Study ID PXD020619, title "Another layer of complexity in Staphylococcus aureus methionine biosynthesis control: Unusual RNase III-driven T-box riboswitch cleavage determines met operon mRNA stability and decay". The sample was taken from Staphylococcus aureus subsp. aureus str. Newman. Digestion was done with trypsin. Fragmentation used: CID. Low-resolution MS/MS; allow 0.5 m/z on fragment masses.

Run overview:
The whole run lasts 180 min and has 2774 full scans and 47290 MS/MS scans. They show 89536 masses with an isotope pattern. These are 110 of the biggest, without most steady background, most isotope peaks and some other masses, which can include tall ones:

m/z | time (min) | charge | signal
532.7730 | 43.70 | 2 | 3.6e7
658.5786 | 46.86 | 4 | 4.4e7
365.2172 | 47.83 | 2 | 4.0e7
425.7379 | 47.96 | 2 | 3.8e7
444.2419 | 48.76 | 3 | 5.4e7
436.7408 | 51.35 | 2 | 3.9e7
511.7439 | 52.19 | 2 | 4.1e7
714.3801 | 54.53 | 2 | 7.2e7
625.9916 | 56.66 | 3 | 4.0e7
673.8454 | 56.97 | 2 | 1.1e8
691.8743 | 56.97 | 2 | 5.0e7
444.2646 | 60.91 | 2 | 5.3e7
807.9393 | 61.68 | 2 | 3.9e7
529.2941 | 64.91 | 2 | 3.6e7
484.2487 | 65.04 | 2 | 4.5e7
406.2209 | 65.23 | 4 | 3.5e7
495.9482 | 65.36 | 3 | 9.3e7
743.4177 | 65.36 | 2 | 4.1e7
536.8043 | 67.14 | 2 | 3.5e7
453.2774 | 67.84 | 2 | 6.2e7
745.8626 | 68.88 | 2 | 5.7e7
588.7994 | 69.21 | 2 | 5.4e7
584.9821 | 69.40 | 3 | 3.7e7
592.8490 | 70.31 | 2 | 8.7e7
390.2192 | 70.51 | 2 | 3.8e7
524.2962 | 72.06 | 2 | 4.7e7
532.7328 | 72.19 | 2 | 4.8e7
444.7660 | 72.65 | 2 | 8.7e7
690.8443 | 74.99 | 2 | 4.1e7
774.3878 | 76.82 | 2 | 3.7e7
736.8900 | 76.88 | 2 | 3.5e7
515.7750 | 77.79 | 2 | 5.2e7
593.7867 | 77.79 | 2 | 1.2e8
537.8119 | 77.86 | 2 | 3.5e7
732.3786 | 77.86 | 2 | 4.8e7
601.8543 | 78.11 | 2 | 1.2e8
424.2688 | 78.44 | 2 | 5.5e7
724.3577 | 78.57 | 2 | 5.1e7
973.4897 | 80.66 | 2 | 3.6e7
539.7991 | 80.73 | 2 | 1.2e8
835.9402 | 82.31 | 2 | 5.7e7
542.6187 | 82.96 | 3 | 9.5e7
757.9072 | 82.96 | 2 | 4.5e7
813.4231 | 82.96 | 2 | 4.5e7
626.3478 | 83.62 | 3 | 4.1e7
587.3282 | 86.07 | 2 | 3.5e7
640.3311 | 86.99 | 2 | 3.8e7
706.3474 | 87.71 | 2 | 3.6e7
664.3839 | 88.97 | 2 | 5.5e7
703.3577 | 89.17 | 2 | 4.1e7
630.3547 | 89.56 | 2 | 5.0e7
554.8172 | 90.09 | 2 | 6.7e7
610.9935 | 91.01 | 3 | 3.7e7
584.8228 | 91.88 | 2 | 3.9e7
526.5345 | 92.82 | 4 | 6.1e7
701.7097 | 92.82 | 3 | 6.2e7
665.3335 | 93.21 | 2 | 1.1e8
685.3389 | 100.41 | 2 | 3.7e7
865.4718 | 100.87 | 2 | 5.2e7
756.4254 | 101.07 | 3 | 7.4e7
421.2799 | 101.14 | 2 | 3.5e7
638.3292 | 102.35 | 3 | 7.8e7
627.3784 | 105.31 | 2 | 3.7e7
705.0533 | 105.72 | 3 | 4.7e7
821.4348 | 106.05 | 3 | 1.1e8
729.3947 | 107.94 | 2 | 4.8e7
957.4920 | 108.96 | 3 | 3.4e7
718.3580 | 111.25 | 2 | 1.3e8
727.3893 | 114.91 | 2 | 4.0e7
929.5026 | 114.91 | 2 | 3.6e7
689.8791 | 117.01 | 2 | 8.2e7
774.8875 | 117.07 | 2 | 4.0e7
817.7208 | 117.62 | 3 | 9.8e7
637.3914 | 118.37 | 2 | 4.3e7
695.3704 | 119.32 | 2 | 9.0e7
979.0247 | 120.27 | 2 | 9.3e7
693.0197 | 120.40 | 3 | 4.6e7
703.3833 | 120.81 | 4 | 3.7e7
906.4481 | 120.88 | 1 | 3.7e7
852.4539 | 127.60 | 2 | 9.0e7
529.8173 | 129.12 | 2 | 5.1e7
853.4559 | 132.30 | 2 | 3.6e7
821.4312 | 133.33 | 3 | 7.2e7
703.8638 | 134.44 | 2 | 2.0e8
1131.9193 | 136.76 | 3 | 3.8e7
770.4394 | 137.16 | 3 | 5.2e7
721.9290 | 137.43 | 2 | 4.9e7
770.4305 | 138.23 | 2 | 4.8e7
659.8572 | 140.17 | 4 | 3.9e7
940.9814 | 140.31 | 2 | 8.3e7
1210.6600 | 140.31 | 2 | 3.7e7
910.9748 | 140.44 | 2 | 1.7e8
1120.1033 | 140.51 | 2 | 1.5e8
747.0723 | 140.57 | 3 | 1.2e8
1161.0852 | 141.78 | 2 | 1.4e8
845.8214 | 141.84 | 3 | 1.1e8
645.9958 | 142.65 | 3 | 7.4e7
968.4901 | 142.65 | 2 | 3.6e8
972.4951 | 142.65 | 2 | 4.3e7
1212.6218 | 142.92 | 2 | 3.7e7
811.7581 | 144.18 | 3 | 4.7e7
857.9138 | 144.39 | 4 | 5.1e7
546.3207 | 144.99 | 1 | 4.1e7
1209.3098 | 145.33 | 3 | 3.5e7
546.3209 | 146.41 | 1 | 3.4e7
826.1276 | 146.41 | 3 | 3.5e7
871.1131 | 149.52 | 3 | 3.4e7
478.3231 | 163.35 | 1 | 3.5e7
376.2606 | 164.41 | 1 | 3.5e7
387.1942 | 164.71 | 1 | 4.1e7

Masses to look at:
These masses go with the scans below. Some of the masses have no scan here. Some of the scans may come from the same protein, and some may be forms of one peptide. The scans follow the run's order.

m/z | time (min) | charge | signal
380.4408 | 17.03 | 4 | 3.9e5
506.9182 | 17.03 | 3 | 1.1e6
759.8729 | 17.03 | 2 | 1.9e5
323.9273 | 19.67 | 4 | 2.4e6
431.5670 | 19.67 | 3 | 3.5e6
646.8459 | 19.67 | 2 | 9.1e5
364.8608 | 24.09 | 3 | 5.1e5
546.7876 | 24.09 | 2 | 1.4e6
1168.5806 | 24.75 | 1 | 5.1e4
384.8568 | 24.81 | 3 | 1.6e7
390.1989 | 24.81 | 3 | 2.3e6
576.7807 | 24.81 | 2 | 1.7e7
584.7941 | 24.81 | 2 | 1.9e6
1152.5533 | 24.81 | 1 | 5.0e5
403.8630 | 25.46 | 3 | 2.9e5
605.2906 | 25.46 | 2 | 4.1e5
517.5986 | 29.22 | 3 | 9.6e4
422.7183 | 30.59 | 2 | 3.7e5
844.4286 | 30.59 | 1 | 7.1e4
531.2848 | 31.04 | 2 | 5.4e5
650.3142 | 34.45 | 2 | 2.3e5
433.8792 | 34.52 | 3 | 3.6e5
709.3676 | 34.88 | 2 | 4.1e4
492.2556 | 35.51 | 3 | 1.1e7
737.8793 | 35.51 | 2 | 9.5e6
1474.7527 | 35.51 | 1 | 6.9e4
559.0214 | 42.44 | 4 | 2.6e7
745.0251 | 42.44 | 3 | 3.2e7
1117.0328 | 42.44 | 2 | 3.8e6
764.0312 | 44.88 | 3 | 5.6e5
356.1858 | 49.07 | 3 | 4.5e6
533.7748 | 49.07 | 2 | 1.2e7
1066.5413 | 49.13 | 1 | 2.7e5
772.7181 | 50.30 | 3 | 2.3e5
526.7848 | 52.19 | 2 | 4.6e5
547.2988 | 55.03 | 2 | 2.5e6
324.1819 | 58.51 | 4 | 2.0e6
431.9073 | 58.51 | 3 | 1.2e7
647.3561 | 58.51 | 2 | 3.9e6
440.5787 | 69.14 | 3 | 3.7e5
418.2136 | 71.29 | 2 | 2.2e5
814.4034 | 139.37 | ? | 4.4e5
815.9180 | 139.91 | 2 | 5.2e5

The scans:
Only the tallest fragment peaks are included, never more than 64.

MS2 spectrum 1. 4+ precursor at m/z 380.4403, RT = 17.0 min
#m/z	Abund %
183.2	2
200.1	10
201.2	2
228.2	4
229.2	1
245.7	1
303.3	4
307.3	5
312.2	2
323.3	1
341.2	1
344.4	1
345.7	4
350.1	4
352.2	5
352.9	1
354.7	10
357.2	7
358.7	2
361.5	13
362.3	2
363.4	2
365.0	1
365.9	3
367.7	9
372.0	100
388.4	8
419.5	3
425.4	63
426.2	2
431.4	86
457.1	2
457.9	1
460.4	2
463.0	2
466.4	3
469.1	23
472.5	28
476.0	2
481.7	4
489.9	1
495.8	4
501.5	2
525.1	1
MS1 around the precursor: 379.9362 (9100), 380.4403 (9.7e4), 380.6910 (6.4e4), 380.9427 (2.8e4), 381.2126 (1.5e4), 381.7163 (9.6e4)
Peaks accounted for: {"367.7": "y7^2", "388.4": "y11^3", "431.4": "y12^3", "469.1": "y13^3", "228.2": "b2", "357.2": "b3", "472.5": "y5-H2O", "200.1": "a2"}
Best candidate: NLENEGKEDKASGK
Match confidence: 99%
Could also be: nothing close

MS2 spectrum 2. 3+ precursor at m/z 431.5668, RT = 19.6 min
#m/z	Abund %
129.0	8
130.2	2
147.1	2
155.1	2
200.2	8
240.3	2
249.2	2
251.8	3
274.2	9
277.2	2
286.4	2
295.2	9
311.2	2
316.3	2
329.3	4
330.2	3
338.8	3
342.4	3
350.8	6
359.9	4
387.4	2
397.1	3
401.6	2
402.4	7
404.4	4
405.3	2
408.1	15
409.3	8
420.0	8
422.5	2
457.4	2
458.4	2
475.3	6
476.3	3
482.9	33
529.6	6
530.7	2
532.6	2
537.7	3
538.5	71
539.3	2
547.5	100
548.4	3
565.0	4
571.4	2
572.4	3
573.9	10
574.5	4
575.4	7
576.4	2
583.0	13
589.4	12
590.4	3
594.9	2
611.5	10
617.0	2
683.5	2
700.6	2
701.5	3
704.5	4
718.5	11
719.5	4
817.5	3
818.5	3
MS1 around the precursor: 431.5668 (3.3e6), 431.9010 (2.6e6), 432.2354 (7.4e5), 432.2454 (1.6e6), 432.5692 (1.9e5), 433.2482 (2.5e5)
Peaks accounted for: {"404.4": "y3", "475.3": "y4", "589.4": "y5", "295.2": "y5^2", "718.5": "y6", "817.5": "y7", "409.3": "y7^2", "482.9": "y8^2", "547.5": "y9^2", "611.5": "y10^2", "408.1": "y10^3", "200.2": "b2", "329.3": "b3", "575.4": "b5", "704.5": "b6", "573.9": "b10^2", "457.4": "y4-H2O", "538.5": "y9-H2O^2", "576.4": "b5 isotope", "590.4": "y5 isotope", "719.5": "y6 isotope"}
Best candidate: AKEFVENAKEK
Match confidence: 99%
Could also be: nothing close

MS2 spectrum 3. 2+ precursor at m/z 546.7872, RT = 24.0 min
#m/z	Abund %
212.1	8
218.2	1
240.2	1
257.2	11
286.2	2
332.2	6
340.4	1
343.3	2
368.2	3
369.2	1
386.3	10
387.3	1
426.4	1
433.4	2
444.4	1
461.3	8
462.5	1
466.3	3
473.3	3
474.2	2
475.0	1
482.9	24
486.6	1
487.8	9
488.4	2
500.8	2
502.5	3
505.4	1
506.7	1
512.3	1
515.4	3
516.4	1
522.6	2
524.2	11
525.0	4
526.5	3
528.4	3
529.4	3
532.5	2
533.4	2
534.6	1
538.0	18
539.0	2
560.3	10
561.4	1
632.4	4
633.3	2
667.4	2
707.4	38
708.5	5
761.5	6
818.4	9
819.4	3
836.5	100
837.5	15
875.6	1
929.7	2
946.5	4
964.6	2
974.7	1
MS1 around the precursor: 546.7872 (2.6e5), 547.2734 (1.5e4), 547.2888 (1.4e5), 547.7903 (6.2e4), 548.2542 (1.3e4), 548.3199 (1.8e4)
Peaks accounted for: {"332.2": "y3", "461.3": "y4", "560.3": "y5", "707.4": "y6", "836.5": "y7", "964.6": "y8", "482.9": "y8^2", "257.2": "b2", "386.3": "b3", "632.4": "b5", "761.5": "b6", "818.4": "y7-H2O", "368.2": "b3-H2O", "515.4": "b4-H2O", "538.0": "precursor-H2O^2", "387.3": "b3 isotope", "462.5": "y4 isotope", "561.4": "y5 isotope", "633.3": "b5 isotope", "708.5": "y6 isotope", "837.5": "y7 isotope"}
Best candidate: (cam)-AKEFVENAK
Match confidence: 85%
Could also be: nothing close

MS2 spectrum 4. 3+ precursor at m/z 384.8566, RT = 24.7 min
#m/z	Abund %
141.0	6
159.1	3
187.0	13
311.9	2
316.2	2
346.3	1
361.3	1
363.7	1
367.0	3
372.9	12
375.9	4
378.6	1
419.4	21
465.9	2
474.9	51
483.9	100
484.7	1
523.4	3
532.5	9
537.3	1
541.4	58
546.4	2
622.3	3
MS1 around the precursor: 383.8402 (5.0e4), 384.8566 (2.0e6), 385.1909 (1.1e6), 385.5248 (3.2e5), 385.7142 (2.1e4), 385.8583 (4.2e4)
Peaks accounted for: {"622.3": "y5", "375.9": "y6^2", "419.4": "y7^2", "483.9": "y8^2", "541.4": "y9^2", "187.0": "b2", "532.5": "y9-H2O^2", "159.1": "a2", "474.9": "y8-H2O^2 or y4"}
Best candidate: ADESKFEQAK
Match confidence: 99%
Could also be: nothing close

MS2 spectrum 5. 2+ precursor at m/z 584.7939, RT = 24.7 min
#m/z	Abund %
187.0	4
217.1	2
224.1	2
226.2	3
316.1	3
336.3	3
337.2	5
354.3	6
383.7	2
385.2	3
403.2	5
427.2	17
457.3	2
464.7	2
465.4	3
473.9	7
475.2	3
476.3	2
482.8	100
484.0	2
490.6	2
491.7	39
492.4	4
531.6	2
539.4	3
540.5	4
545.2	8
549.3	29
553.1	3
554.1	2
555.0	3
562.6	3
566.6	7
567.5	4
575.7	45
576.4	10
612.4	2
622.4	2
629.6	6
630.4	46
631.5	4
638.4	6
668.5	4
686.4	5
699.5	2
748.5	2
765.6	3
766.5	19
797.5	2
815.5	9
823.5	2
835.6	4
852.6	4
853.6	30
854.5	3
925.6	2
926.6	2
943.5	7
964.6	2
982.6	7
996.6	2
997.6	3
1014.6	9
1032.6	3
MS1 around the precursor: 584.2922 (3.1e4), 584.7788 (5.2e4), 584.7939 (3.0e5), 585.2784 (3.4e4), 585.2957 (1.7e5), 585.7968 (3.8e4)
Relative to scan 4, this peptide measures about 16.03 Da heavier. Moved by the same mass, divided by the ion's charge: scan 4's y7^2 to 427.2, y8^2 to 491.7, y9^2 to 549.3.
Peaks accounted for: {"226.2": "y2", "354.3": "y3", "630.4": "y5", "766.5": "y6", "853.6": "y7", "427.2": "y7^2", "982.6": "y8", "491.7": "y8^2", "549.3": "y9^2", "316.1": "b3", "403.2": "b4", "539.4": "b5", "686.4": "b6", "815.5": "b7", "943.5": "b8", "1014.6": "b9", "336.3": "y3-H2O", "337.2": "y3-NH3", "465.4": "y4-H2O", "612.4": "y5-H2O", "748.5": "y6-H2O", "835.6": "y7-H2O", "964.6": "y8-H2O", "482.8": "y8-H2O^2", "385.2": "b4-H2O", "668.5": "b6-H2O", "797.5": "b7-H2O", "925.6": "b8-H2O", "996.6": "b9-H2O", "997.6": "b9-NH3", "575.7": "precursor-H2O^2", "631.5": "y5 isotope", "854.5": "y7 isotope"}
Best candidate: ADESK(+8)FEQAK(+8)
Match confidence: 99%
Could also be: nothing close

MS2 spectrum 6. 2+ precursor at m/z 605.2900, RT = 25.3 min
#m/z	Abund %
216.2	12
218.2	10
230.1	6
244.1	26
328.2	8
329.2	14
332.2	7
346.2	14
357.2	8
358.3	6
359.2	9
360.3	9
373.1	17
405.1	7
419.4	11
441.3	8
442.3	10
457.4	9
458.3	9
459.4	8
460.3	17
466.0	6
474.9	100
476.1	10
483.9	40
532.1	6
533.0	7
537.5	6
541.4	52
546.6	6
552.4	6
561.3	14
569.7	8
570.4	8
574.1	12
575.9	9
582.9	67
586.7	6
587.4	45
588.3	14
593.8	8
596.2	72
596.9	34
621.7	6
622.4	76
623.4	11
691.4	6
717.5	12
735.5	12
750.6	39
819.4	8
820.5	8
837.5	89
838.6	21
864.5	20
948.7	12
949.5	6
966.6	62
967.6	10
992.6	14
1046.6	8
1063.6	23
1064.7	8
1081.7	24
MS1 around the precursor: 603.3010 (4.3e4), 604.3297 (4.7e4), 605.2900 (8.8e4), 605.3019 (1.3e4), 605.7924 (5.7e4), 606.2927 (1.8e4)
Relative to scan 4, this peptide measures about 57.02 Da heavier. Recurring here: scan 4's y5, y7^2, y8^2 and y9^2. Moved by the same mass: that scan's b2 to 244.1.
Peaks accounted for: {"218.2": "y2", "346.2": "y3", "622.4": "y5", "750.6": "y6", "837.5": "y7", "419.4": "y7^2", "966.6": "y8", "483.9": "y8^2", "1081.7": "y9", "541.4": "y9^2", "244.1": "b2", "373.1": "b3", "460.3": "b4", "735.5": "b6", "864.5": "b7", "992.6": "b8", "328.2": "y3-H2O", "329.2": "y3-NH3", "457.4": "y4-H2O", "442.3": "b4-H2O", "717.5": "b6-H2O", "1046.6": "b9-NH3", "216.2": "a2", "1063.6": "b9 or y9-H2O", "596.2": "precursor-H2O^2", "623.4": "y5 isotope", "838.6": "y7 isotope", "967.6": "y8 isotope"}
Best candidate: (cam)-ADESKFEQAK
Match confidence: 90%
Could also be: nothing close

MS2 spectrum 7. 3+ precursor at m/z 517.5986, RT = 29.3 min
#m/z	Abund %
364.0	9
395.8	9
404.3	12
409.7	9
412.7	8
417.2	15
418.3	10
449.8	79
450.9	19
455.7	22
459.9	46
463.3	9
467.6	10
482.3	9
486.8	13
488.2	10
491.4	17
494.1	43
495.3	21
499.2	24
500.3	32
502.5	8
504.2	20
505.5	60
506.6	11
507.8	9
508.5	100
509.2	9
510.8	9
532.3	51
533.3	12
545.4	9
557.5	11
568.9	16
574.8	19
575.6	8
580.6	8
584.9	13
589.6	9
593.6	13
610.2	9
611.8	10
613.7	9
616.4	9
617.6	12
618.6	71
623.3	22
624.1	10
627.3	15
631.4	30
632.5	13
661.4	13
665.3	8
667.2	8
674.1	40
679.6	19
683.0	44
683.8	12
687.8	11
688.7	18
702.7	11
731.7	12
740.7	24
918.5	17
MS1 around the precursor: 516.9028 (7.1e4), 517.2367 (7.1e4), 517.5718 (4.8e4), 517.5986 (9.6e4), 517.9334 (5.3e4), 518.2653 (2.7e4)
Relative to scan 4, the neutral mass is about 398.23 Da heavier. Shifted by that mass, divided by the ion's charge: scan 4's y6^2 to 574.8 (y10^2 here), y7^2 to 618.6 (y11^2 here), y8^2 to 683.0 (y12^2 here), y9^2 to 740.7 (y13^2 here).
Peaks accounted for: {"417.2": "y4", "545.4": "y5", "616.4": "y6", "510.8": "y9^2", "574.8": "y10^2", "618.6": "y11^2", "412.7": "y11^3", "683.0": "y12^2", "740.7": "y13^2", "494.1": "y13^3", "404.3": "b7^2"}
Best candidate: ADESKFEQAKGNVK
Match confidence: 99%
Could also be: nothing close

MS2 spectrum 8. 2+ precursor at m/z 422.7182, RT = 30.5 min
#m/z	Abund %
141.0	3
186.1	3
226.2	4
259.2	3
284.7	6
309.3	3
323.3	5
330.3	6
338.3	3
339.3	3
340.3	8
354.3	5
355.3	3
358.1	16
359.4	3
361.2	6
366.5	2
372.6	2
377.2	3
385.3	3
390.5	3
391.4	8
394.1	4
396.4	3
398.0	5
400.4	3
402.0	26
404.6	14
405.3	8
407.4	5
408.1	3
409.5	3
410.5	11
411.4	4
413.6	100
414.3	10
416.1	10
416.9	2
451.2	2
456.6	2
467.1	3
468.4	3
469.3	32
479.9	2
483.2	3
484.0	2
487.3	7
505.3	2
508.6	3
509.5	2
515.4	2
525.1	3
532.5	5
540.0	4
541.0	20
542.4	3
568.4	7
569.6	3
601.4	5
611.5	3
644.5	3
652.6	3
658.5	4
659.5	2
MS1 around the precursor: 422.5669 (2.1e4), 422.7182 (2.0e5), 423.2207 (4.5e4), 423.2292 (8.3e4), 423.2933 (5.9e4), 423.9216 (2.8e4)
Peaks accounted for: {"226.2": "y2", "340.3": "y3", "469.3": "y4", "568.4": "y5", "505.3": "b4", "259.2": "b2-H2O", "487.3": "b4-H2O", "601.4": "b5-H2O", "358.1": "b3-H2O or y6^2", "413.6": "precursor-H2O^2", "569.6": "y5 isotope"}
Best candidate: EFVENAK(+8)
Match confidence: 99%
Could also be: nothing close

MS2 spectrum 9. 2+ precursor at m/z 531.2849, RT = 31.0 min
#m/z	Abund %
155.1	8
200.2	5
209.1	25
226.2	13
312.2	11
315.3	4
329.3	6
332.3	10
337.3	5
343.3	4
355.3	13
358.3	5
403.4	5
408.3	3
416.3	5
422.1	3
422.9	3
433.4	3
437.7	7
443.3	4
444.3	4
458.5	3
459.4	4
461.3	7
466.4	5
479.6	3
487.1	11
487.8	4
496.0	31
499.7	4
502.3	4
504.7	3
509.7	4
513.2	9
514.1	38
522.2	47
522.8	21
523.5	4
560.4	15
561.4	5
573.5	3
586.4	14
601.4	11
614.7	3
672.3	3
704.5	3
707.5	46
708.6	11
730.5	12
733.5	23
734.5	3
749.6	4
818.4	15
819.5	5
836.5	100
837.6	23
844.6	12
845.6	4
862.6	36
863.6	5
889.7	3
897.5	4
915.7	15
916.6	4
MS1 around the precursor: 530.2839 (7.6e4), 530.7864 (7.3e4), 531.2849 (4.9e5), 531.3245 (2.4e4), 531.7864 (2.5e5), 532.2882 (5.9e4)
Relative to scan 3, the neutral mass is about 31.00 Da lighter. Shared peaks include scan 3's y3, y4, y5, y6 and y7. Moved by the same mass: scan 3's b2 to 226.2, b3 to 355.3, b5 to 601.4, b6 to 730.5.
Peaks accounted for: {"332.3": "y3", "461.3": "y4", "560.4": "y5", "707.5": "y6", "836.5": "y7", "226.2": "b2", "355.3": "b3", "502.3": "b4", "601.4": "b5", "730.5": "b6", "844.6": "b7", "915.7": "b8", "200.2": "y2-H2O", "315.3": "y3-NH3", "443.3": "y4-H2O", "444.3": "y4-NH3", "818.4": "y7-H2O", "209.1": "b2-NH3", "337.3": "b3-H2O", "897.5": "b8-H2O", "573.5": "a5", "522.2": "precursor-H2O^2", "561.4": "y5 isotope", "708.6": "y6 isotope", "837.6": "y7 isotope", "845.6": "b7 isotope", "916.6": "b8 isotope"}
Best candidate: (+26)-AKEFVENAK
Match confidence: 50%
Could also be: nothing close

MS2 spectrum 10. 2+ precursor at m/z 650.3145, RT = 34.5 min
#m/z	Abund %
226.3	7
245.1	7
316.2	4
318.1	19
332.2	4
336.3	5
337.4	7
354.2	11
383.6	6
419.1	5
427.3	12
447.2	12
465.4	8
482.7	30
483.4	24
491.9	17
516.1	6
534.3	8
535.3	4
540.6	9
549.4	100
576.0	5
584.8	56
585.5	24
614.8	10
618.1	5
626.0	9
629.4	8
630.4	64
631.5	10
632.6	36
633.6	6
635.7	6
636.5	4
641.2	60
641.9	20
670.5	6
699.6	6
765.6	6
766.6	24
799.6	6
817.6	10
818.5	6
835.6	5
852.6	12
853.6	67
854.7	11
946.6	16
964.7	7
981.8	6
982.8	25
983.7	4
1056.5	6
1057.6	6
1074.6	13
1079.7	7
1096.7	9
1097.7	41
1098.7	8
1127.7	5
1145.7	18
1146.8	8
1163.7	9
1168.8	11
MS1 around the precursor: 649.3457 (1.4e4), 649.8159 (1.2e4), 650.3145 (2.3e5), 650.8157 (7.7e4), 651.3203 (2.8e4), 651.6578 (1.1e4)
Relative to scan 5, this peptide measures about 131.04 Da heavier. Recurring here: scan 5's y3, y5, y6, y7, y7^2, y8, y8^2 and y9^2. Moved by the same mass: scan 5's b3 to 447.2 (b4 here), b4 to 534.3 (b5 here), b5 to 670.5 (b6 here), b6 to 817.6 (b7 here), b7 to 946.6 (b8 here).
Peaks accounted for: {"226.3": "y2", "354.2": "y3", "483.4": "y4", "630.4": "y5", "766.6": "y6", "853.6": "y7", "427.3": "y7^2", "982.8": "y8", "491.9": "y8^2", "1097.7": "y9", "549.4": "y9^2", "1168.8": "y10", "584.8": "y10^2", "318.1": "b3", "447.2": "b4", "534.3": "b5", "670.5": "b6", "817.6": "b7", "946.6": "b8", "1074.6": "b9", "1145.7": "b10", "337.4": "y3-NH3", "465.4": "y4-H2O", "835.6": "y7-H2O", "964.7": "y8-H2O", "1079.7": "y9-H2O", "540.6": "y9-H2O^2", "799.6": "b7-H2O", "1056.5": "b9-H2O", "1057.6": "b9-NH3", "1127.7": "b10-H2O", "641.2": "precursor-H2O^2", "631.5": "y5 isotope", "818.5": "b7 isotope", "854.7": "y7 isotope", "983.7": "y8 isotope", "1098.7": "y9 isotope", "1146.8": "b10 isotope"}
Best candidate: MADESK(+8)FEQAK(+8)
Match confidence: 99%
Could also be: nothing close

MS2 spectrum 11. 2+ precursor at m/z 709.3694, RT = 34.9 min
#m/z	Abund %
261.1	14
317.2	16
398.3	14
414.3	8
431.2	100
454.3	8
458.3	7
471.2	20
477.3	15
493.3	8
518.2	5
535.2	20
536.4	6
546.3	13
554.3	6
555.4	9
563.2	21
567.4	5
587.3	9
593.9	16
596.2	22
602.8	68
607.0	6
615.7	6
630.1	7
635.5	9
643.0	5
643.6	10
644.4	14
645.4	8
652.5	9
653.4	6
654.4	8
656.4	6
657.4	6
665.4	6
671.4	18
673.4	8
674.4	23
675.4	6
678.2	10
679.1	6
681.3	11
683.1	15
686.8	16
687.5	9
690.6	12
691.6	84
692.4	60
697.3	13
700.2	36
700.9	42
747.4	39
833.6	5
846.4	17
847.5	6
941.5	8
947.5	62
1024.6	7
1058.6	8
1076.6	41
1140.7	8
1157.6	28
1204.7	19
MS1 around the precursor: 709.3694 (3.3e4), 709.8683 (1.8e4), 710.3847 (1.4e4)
Peaks accounted for: {"261.1": "y2", "477.3": "y4", "747.4": "y7", "846.4": "y8", "947.5": "y9", "1076.6": "y10", "1204.7": "y11", "602.8": "y11^2", "652.5": "y12^2", "471.2": "b4", "671.4": "b6", "941.5": "b9", "1157.6": "b11", "673.4": "y6-NH3", "1058.6": "y10-H2O", "593.9": "y11-H2O^2", "454.3": "b4-NH3", "554.3": "b5-H2O", "555.4": "b5-NH3", "654.4": "b6-NH3", "1024.6": "b10-H2O", "1140.7": "b11-NH3", "700.2": "precursor-H2O^2", "847.5": "y8 isotope"}
Best candidate: NVKETVGNVTDNK
Match confidence: 99%
Could also be: nothing close

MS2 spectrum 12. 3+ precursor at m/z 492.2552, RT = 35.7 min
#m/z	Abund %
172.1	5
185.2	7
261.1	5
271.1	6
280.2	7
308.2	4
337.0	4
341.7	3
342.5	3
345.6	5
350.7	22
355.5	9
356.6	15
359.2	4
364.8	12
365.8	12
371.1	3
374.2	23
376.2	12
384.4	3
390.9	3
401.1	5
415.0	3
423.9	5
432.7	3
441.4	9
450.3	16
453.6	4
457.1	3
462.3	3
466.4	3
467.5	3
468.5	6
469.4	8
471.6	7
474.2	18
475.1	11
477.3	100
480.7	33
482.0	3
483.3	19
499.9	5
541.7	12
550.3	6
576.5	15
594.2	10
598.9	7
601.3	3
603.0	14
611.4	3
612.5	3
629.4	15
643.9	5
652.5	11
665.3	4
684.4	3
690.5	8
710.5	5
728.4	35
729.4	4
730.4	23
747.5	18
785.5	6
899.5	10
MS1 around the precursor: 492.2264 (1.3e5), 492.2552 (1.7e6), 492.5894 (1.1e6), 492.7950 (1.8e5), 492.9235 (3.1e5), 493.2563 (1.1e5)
Compared with scan 11, the neutral mass is about 57.02 Da heavier. The peaks in common include scan 11's y2, y4, y7, y11^2 and y12^2. Moved by the same mass: that scan's b6 to 728.4 (b7 here).
Peaks accounted for: {"261.1": "y2", "376.2": "y3", "477.3": "y4", "576.5": "y5", "690.5": "y6", "747.5": "y7", "374.2": "y7^2", "423.9": "y8^2", "474.2": "y9^2", "603.0": "y11^2", "652.5": "y12^2", "172.1": "b2", "629.4": "b6", "728.4": "b7", "364.8": "b7^2", "785.5": "b8", "899.5": "b9", "450.3": "b9^2", "499.9": "b10^2", "550.3": "b11^2", "359.2": "y3-NH3", "730.4": "y7-NH3", "611.4": "b6-H2O", "441.4": "b9-H2O^2"}
Best candidate: GNVKETVGNVTDNK
Match confidence: 99%
Could also be: nothing close

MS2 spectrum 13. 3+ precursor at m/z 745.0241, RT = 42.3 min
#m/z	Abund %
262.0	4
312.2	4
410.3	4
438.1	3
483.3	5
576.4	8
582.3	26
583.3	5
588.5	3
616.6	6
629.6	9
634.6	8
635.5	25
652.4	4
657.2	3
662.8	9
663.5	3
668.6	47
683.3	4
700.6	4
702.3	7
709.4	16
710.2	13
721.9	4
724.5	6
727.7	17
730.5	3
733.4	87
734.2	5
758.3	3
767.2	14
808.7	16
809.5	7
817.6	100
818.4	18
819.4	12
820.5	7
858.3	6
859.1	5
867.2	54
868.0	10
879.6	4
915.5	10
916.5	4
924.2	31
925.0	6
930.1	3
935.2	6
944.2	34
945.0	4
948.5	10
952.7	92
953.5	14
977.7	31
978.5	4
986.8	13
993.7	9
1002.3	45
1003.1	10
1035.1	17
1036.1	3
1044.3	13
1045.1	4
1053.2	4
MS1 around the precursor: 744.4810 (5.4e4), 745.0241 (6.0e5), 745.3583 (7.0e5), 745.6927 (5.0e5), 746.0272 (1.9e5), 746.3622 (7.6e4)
Peaks accounted for: {"262.0": "y2", "576.4": "y5", "948.5": "y8", "588.5": "y10^2", "709.4": "y12^2", "767.2": "y13^2", "817.6": "y14^2", "867.2": "y15^2", "924.2": "y16^2", "952.7": "y17^2", "635.5": "y17^3", "1002.3": "y18^2", "668.6": "y18^3", "986.8": "b18^2", "312.2": "b3-H2O", "483.3": "b5-H2O", "582.3": "b6-H2O", "683.3": "b7-H2O", "977.7": "b18-H2O^2", "1035.1": "b19-H2O^2"}
Best candidate: ETVGNVTDNKNLENEGKEDK
Match confidence: 99%
Could also be: nothing close

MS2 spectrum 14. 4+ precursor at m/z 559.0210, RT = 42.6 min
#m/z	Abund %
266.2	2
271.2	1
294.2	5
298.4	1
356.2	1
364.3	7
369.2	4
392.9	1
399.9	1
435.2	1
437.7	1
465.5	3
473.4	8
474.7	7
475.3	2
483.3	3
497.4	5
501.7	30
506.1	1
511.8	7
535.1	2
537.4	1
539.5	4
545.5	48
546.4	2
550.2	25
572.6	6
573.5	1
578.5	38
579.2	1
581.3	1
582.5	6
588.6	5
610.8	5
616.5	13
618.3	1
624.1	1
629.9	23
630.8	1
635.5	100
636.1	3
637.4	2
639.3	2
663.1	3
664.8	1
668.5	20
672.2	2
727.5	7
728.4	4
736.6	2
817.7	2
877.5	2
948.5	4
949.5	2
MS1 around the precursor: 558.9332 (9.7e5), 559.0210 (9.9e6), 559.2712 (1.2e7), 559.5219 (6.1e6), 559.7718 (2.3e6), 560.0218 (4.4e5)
Same neutral mass as scan 13, at another charge and at about the same time. Shared peaks include scan 13's y8, y10^2, y17^3 and y18^3.
Peaks accounted for: {"948.5": "y8", "588.6": "y10^2", "473.4": "y12^3", "545.5": "y14^3", "578.5": "y15^3", "616.5": "y16^3", "635.5": "y17^3", "668.5": "y18^3", "369.2": "b4-H2O", "483.3": "b5-H2O", "949.5": "y8 isotope"}
Best candidate: ETVGNVTDNKNLENEGKEDK
Match confidence: 98%
Could also be: nothing close

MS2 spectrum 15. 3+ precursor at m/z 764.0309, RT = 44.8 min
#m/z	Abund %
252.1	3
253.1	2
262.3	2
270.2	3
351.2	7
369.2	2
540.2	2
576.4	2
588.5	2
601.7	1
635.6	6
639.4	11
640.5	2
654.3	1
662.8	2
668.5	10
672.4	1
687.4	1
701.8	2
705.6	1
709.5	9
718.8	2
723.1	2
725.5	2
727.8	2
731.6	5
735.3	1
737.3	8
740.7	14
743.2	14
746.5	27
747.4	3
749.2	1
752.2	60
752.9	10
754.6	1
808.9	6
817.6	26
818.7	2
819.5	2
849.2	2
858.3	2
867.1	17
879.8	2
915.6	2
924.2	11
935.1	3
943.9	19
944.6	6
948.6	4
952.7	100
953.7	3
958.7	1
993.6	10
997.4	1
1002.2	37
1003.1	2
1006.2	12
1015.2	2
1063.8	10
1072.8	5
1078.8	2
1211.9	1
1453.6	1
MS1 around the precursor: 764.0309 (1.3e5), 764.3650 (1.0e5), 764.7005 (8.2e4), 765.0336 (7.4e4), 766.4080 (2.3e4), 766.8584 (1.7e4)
Compared with scan 14, the neutral mass is about 57.02 Da heavier. The peaks in common include scan 14's y8, y17^3 and y18^3.
Peaks accounted for: {"576.4": "y5", "819.5": "y7", "948.6": "y8", "709.5": "y12^2", "817.6": "y14^2", "867.1": "y15^2", "924.2": "y16^2", "952.7": "y17^2", "635.6": "y17^3", "1002.2": "y18^2", "668.5": "y18^3", "1015.2": "b18^2", "1072.8": "b19^2", "270.2": "b2-H2O", "639.4": "b6-H2O", "1006.2": "b18-H2O^2", "943.9": "y17-H2O^2 or y17-NH3^2", "640.5": "b6-H2O isotope"}
Best candidate: (cam)-ETVGNVTDNKNLENEGKEDK
Match confidence: 70%
Could also be: nothing close

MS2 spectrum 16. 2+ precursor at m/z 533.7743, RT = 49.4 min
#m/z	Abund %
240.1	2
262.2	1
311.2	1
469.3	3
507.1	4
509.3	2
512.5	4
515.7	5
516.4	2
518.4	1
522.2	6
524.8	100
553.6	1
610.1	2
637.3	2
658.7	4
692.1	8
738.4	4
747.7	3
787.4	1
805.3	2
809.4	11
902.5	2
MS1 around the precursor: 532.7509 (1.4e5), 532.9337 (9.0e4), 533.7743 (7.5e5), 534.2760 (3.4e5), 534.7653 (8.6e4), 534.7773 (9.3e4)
Peaks accounted for: {"262.2": "y2", "522.2": "y4", "738.4": "y6", "809.4": "y7", "469.3": "y8^2", "805.3": "b7", "240.1": "b2-H2O", "311.2": "b3-H2O", "787.4": "b7-H2O", "902.5": "b8-H2O", "524.8": "precursor-H2O^2"}
Best candidate: EKATDFIDK
Match confidence: 99%
Could also be: nothing close

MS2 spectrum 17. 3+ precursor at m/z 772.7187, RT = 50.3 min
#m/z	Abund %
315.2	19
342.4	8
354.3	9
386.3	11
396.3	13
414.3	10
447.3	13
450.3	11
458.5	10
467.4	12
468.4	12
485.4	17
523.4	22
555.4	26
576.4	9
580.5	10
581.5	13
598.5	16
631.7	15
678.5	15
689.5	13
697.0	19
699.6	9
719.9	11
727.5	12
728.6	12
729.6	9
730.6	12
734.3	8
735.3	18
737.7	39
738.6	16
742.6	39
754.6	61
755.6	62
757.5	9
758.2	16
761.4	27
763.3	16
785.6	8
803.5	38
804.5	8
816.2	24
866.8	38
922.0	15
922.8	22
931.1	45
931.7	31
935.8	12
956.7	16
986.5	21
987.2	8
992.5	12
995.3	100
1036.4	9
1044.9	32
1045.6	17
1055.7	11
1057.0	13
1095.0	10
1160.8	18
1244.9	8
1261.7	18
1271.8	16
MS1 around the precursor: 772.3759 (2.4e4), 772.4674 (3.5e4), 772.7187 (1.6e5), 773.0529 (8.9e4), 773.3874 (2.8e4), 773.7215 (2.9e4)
Peaks accounted for: {"447.3": "y4", "576.4": "y5", "689.5": "y6", "803.5": "y7", "931.7": "y8", "1045.6": "y9", "1160.8": "y10", "1261.7": "y11", "631.7": "y11^2", "737.7": "y13^2", "816.2": "y15^2", "866.8": "y16^2", "931.1": "y17^2", "995.3": "y18^2", "1044.9": "y19^2", "697.0": "y19^3", "785.6": "b7", "956.7": "b9", "1055.7": "b10", "1271.8": "b12", "935.8": "b17^2", "992.5": "b18^2", "1057.0": "b19^2", "315.2": "y3-H2O", "804.5": "y7 isotope"}
Best candidate: (cam)-GNVKETVGNVTDNKNLENEGK
Match confidence: 65%
Could also be: nothing close

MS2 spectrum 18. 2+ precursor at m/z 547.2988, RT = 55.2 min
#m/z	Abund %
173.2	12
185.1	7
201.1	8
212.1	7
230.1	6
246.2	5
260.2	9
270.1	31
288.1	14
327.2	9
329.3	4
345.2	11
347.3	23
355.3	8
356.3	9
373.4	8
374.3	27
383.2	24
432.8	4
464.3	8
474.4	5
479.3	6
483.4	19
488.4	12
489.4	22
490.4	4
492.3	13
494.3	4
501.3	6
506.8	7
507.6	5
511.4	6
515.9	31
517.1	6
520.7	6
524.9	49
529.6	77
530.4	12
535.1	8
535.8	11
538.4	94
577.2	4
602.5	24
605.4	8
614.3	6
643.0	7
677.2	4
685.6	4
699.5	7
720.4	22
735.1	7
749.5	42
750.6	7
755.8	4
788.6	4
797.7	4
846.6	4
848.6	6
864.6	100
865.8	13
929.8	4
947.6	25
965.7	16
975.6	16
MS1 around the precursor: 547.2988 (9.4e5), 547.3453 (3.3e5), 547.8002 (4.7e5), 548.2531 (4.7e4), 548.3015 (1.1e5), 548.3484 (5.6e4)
Peaks accounted for: {"246.2": "y2", "374.3": "y3", "489.4": "y4", "602.5": "y5", "749.5": "y6", "864.6": "y7", "432.8": "y7^2", "965.7": "y8", "483.4": "y8^2", "230.1": "b2", "345.2": "b3", "492.3": "b4", "605.4": "b5", "720.4": "b6", "848.6": "b7", "947.6": "b8", "356.3": "y3-H2O", "846.6": "y7-H2O", "212.1": "b2-H2O", "327.2": "b3-H2O", "464.3": "a4", "538.4": "precursor-H2O^2", "490.4": "y4 isotope", "750.6": "y6 isotope", "865.8": "y7 isotope"}
Best candidate: (cam)-ATDFIDKVK
Match confidence: 80%
Could also be: nothing close

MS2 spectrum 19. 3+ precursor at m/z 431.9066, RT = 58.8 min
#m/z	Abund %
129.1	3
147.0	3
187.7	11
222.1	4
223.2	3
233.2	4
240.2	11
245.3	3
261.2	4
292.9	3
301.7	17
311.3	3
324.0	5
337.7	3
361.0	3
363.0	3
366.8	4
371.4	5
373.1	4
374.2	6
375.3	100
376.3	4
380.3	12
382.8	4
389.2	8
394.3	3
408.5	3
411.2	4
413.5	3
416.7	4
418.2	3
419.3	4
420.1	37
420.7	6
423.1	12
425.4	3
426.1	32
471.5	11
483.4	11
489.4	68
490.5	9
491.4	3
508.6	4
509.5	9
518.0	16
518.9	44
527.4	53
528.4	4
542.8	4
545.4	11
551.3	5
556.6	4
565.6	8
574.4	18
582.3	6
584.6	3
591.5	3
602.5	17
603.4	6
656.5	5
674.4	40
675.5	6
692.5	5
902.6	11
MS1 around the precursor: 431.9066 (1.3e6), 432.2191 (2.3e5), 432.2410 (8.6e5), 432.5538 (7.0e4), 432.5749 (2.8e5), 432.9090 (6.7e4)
Peaks accounted for: {"187.7": "y3^2", "489.4": "y4", "602.5": "y5", "301.7": "y5^2", "375.3": "y6^2", "483.4": "y8^2", "518.9": "y9^2", "389.2": "y10^3", "545.4": "b5", "692.5": "b6", "471.5": "y4-H2O", "240.2": "b2-H2O", "311.3": "b3-H2O", "527.4": "b5-H2O", "674.4": "b6-H2O", "902.6": "b8-H2O", "426.1": "precursor-H2O^3", "490.5": "y4 isotope", "528.4": "b5-H2O isotope", "603.4": "y5 isotope", "675.5": "b6-H2O isotope"}
Best candidate: EKATDFIDKVK
Match confidence: 99%
Could also be: nothing close

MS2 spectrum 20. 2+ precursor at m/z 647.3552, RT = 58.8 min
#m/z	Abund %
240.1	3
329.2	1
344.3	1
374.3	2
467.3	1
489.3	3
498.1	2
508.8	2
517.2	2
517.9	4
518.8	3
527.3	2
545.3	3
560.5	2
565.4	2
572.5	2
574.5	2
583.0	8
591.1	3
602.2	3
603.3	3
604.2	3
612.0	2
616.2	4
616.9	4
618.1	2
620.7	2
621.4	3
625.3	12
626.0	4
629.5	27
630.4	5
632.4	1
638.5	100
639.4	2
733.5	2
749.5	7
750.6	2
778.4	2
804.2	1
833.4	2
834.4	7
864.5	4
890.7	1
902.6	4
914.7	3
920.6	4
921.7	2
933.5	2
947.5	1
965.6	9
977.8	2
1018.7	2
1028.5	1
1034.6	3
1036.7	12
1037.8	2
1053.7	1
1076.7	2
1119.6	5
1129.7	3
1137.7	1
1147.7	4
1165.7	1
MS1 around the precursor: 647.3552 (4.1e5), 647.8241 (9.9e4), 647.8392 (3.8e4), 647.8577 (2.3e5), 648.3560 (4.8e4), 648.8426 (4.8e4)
Against scan 16, the neutral mass is about 227.16 Da heavier. Moved by the same mass, divided by the ion's charge: that scan's y2 to 489.3 (y4 here), y4 to 749.5 (y6 here), y6 to 965.6 (y8 here), y7 to 1036.7 (y9 here), y8^2 to 583.0 (y10^2 here).
Peaks accounted for: {"374.3": "y3", "489.3": "y4", "749.5": "y6", "864.5": "y7", "965.6": "y8", "1036.7": "y9", "583.0": "y10^2", "545.3": "b5", "920.6": "b8", "1018.7": "y9-H2O", "240.1": "b2-H2O", "527.3": "b5-H2O", "902.6": "b8-H2O", "1129.7": "b10-H2O", "1119.6": "a10", "638.5": "precursor-H2O^2", "750.6": "y6 isotope", "921.7": "b8 isotope", "1037.8": "y9 isotope"}
Best candidate: EKATDFIDKVK
Match confidence: 99%
Could also be: nothing close

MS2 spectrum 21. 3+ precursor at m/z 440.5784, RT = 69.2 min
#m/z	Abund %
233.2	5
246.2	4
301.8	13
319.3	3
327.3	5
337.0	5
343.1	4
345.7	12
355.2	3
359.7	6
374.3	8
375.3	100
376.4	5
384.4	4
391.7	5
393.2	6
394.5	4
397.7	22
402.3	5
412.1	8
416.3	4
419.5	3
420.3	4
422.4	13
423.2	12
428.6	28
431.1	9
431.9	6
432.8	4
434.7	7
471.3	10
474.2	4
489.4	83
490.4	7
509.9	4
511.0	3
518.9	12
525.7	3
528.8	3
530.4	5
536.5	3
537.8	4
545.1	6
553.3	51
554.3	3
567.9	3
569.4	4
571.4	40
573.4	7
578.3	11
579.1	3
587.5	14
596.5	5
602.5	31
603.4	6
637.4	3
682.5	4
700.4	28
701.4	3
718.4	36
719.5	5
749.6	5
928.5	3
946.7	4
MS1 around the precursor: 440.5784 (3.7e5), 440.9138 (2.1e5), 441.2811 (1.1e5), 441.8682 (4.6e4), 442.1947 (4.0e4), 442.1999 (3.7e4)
Compared with scan 19, this peptide measures about 26.02 Da heavier. Shared peaks include scan 19's y4, y5, y5^2, y6^2 and y9^2. Moved by the same mass: that scan's b5 to 571.4, b6 to 718.4.
Peaks accounted for: {"246.2": "y2", "374.3": "y3", "489.4": "y4", "602.5": "y5", "301.8": "y5^2", "749.6": "y6", "375.3": "y6^2", "518.9": "y9^2", "355.2": "b3", "571.4": "b5", "718.4": "b6", "359.7": "b6^2", "416.3": "b7^2", "946.7": "b8", "587.5": "b10^2", "471.3": "y4-H2O", "553.3": "b5-H2O", "700.4": "b6-H2O", "928.5": "b8-H2O", "578.3": "b10-H2O^2", "327.3": "a3", "490.4": "y4 isotope", "603.4": "y5 isotope", "719.5": "b6 isotope"}
Best candidate: (+26)-EKATDFIDKVK
Match confidence: 90%
Could also be: nothing close

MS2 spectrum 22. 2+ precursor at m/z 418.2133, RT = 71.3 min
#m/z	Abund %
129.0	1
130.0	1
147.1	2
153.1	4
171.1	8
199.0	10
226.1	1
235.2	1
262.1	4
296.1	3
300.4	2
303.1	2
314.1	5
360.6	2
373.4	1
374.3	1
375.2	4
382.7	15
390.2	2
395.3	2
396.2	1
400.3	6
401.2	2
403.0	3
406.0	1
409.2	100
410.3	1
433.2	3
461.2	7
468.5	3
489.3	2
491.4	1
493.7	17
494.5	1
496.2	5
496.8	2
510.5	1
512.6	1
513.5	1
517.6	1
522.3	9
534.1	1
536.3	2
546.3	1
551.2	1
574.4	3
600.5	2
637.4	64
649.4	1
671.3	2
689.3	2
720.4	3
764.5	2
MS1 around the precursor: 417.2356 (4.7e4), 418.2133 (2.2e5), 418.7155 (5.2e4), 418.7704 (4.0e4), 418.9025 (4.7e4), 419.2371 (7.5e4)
Peaks accounted for: -
Best candidate: not identified

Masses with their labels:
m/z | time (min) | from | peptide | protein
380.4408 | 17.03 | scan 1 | NLENEGKEDKASGK | SAV0840
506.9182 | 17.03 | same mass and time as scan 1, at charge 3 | NLENEGKEDKASGK | SAV0840
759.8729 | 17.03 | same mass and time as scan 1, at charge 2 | NLENEGKEDKASGK | SAV0840
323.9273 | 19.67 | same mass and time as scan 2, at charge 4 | AKEFVENAKEK | SAV0840
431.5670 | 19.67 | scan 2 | AKEFVENAKEK | SAV0840
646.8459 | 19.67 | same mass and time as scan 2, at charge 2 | AKEFVENAKEK | SAV0840
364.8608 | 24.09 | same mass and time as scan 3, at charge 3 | (cam)-AKEFVENAK | SAV0840
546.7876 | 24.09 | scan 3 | (cam)-AKEFVENAK | SAV0840
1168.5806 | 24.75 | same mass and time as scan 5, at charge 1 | ADESK(+8)FEQAK(+8) | SAV0840
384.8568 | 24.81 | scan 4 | ADESKFEQAK | SAV0840
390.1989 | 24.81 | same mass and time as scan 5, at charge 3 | ADESK(+8)FEQAK(+8) | SAV0840
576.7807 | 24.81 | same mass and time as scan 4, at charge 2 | ADESKFEQAK | SAV0840
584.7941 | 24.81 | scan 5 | ADESK(+8)FEQAK(+8) | SAV0840
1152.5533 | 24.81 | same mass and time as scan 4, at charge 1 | ADESKFEQAK | SAV0840
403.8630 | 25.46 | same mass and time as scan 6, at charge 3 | (cam)-ADESKFEQAK | SAV0840
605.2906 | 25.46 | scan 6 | (cam)-ADESKFEQAK | SAV0840
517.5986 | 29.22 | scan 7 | ADESKFEQAKGNVK | SAV0840
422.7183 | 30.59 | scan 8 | EFVENAK(+8) | SAV0840
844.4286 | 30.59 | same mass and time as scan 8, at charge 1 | EFVENAK(+8) | SAV0840
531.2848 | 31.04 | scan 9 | (+26)-AKEFVENAK (uncertain) | SAV0840, if the peptide is right
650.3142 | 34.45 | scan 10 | MADESK(+8)FEQAK(+8) | SAV0840
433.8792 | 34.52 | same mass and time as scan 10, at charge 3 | MADESK(+8)FEQAK(+8) | SAV0840
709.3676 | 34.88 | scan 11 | NVKETVGNVTDNK | SAV0840 (or a close relative)
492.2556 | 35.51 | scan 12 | GNVKETVGNVTDNK | SAV0840 (or a close relative)
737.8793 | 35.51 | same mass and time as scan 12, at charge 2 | GNVKETVGNVTDNK | SAV0840 (or a close relative)
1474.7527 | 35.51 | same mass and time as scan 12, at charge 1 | GNVKETVGNVTDNK | SAV0840 (or a close relative)
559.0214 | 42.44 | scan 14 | ETVGNVTDNKNLENEGKEDK | SAV0840
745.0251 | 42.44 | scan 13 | ETVGNVTDNKNLENEGKEDK | SAV0840
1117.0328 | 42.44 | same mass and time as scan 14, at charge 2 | ETVGNVTDNKNLENEGKEDK | SAV0840
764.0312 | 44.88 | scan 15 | (cam)-ETVGNVTDNKNLENEGKEDK (uncertain) | SAV0840, if the peptide is right
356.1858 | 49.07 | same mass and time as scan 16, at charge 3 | EKATDFIDK | SAV0840
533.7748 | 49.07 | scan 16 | EKATDFIDK | SAV0840
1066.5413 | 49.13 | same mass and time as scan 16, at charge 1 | EKATDFIDK | SAV0840
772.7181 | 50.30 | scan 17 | (cam)-GNVKETVGNVTDNKNLENEGK (uncertain) | SAV0840, if the peptide is right
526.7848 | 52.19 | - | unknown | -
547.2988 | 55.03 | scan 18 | (cam)-ATDFIDKVK (uncertain) | SAV0840, if the peptide is right
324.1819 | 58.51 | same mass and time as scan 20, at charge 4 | EKATDFIDKVK | SAV0840
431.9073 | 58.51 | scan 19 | EKATDFIDKVK | SAV0840
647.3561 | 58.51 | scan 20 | EKATDFIDKVK | SAV0840
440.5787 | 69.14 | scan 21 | (+26)-EKATDFIDKVK | SAV0840
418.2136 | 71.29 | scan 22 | unknown | -
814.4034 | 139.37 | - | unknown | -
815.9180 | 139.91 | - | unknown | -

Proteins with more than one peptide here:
- Scans 1, 2, 3, 4, 5, 6, 7, 8, 10, 11, 12, 13, 14, 16, 19, 20 and 21: 12 peptides of UPF0337 protein SAV0840 (SAV0840, Q99VG5). These scans cover residues 1-59 of its 64 residues. 2 of the peptides could also come from a close relative. Scans 9, 15, 17 and 18 may belong here too.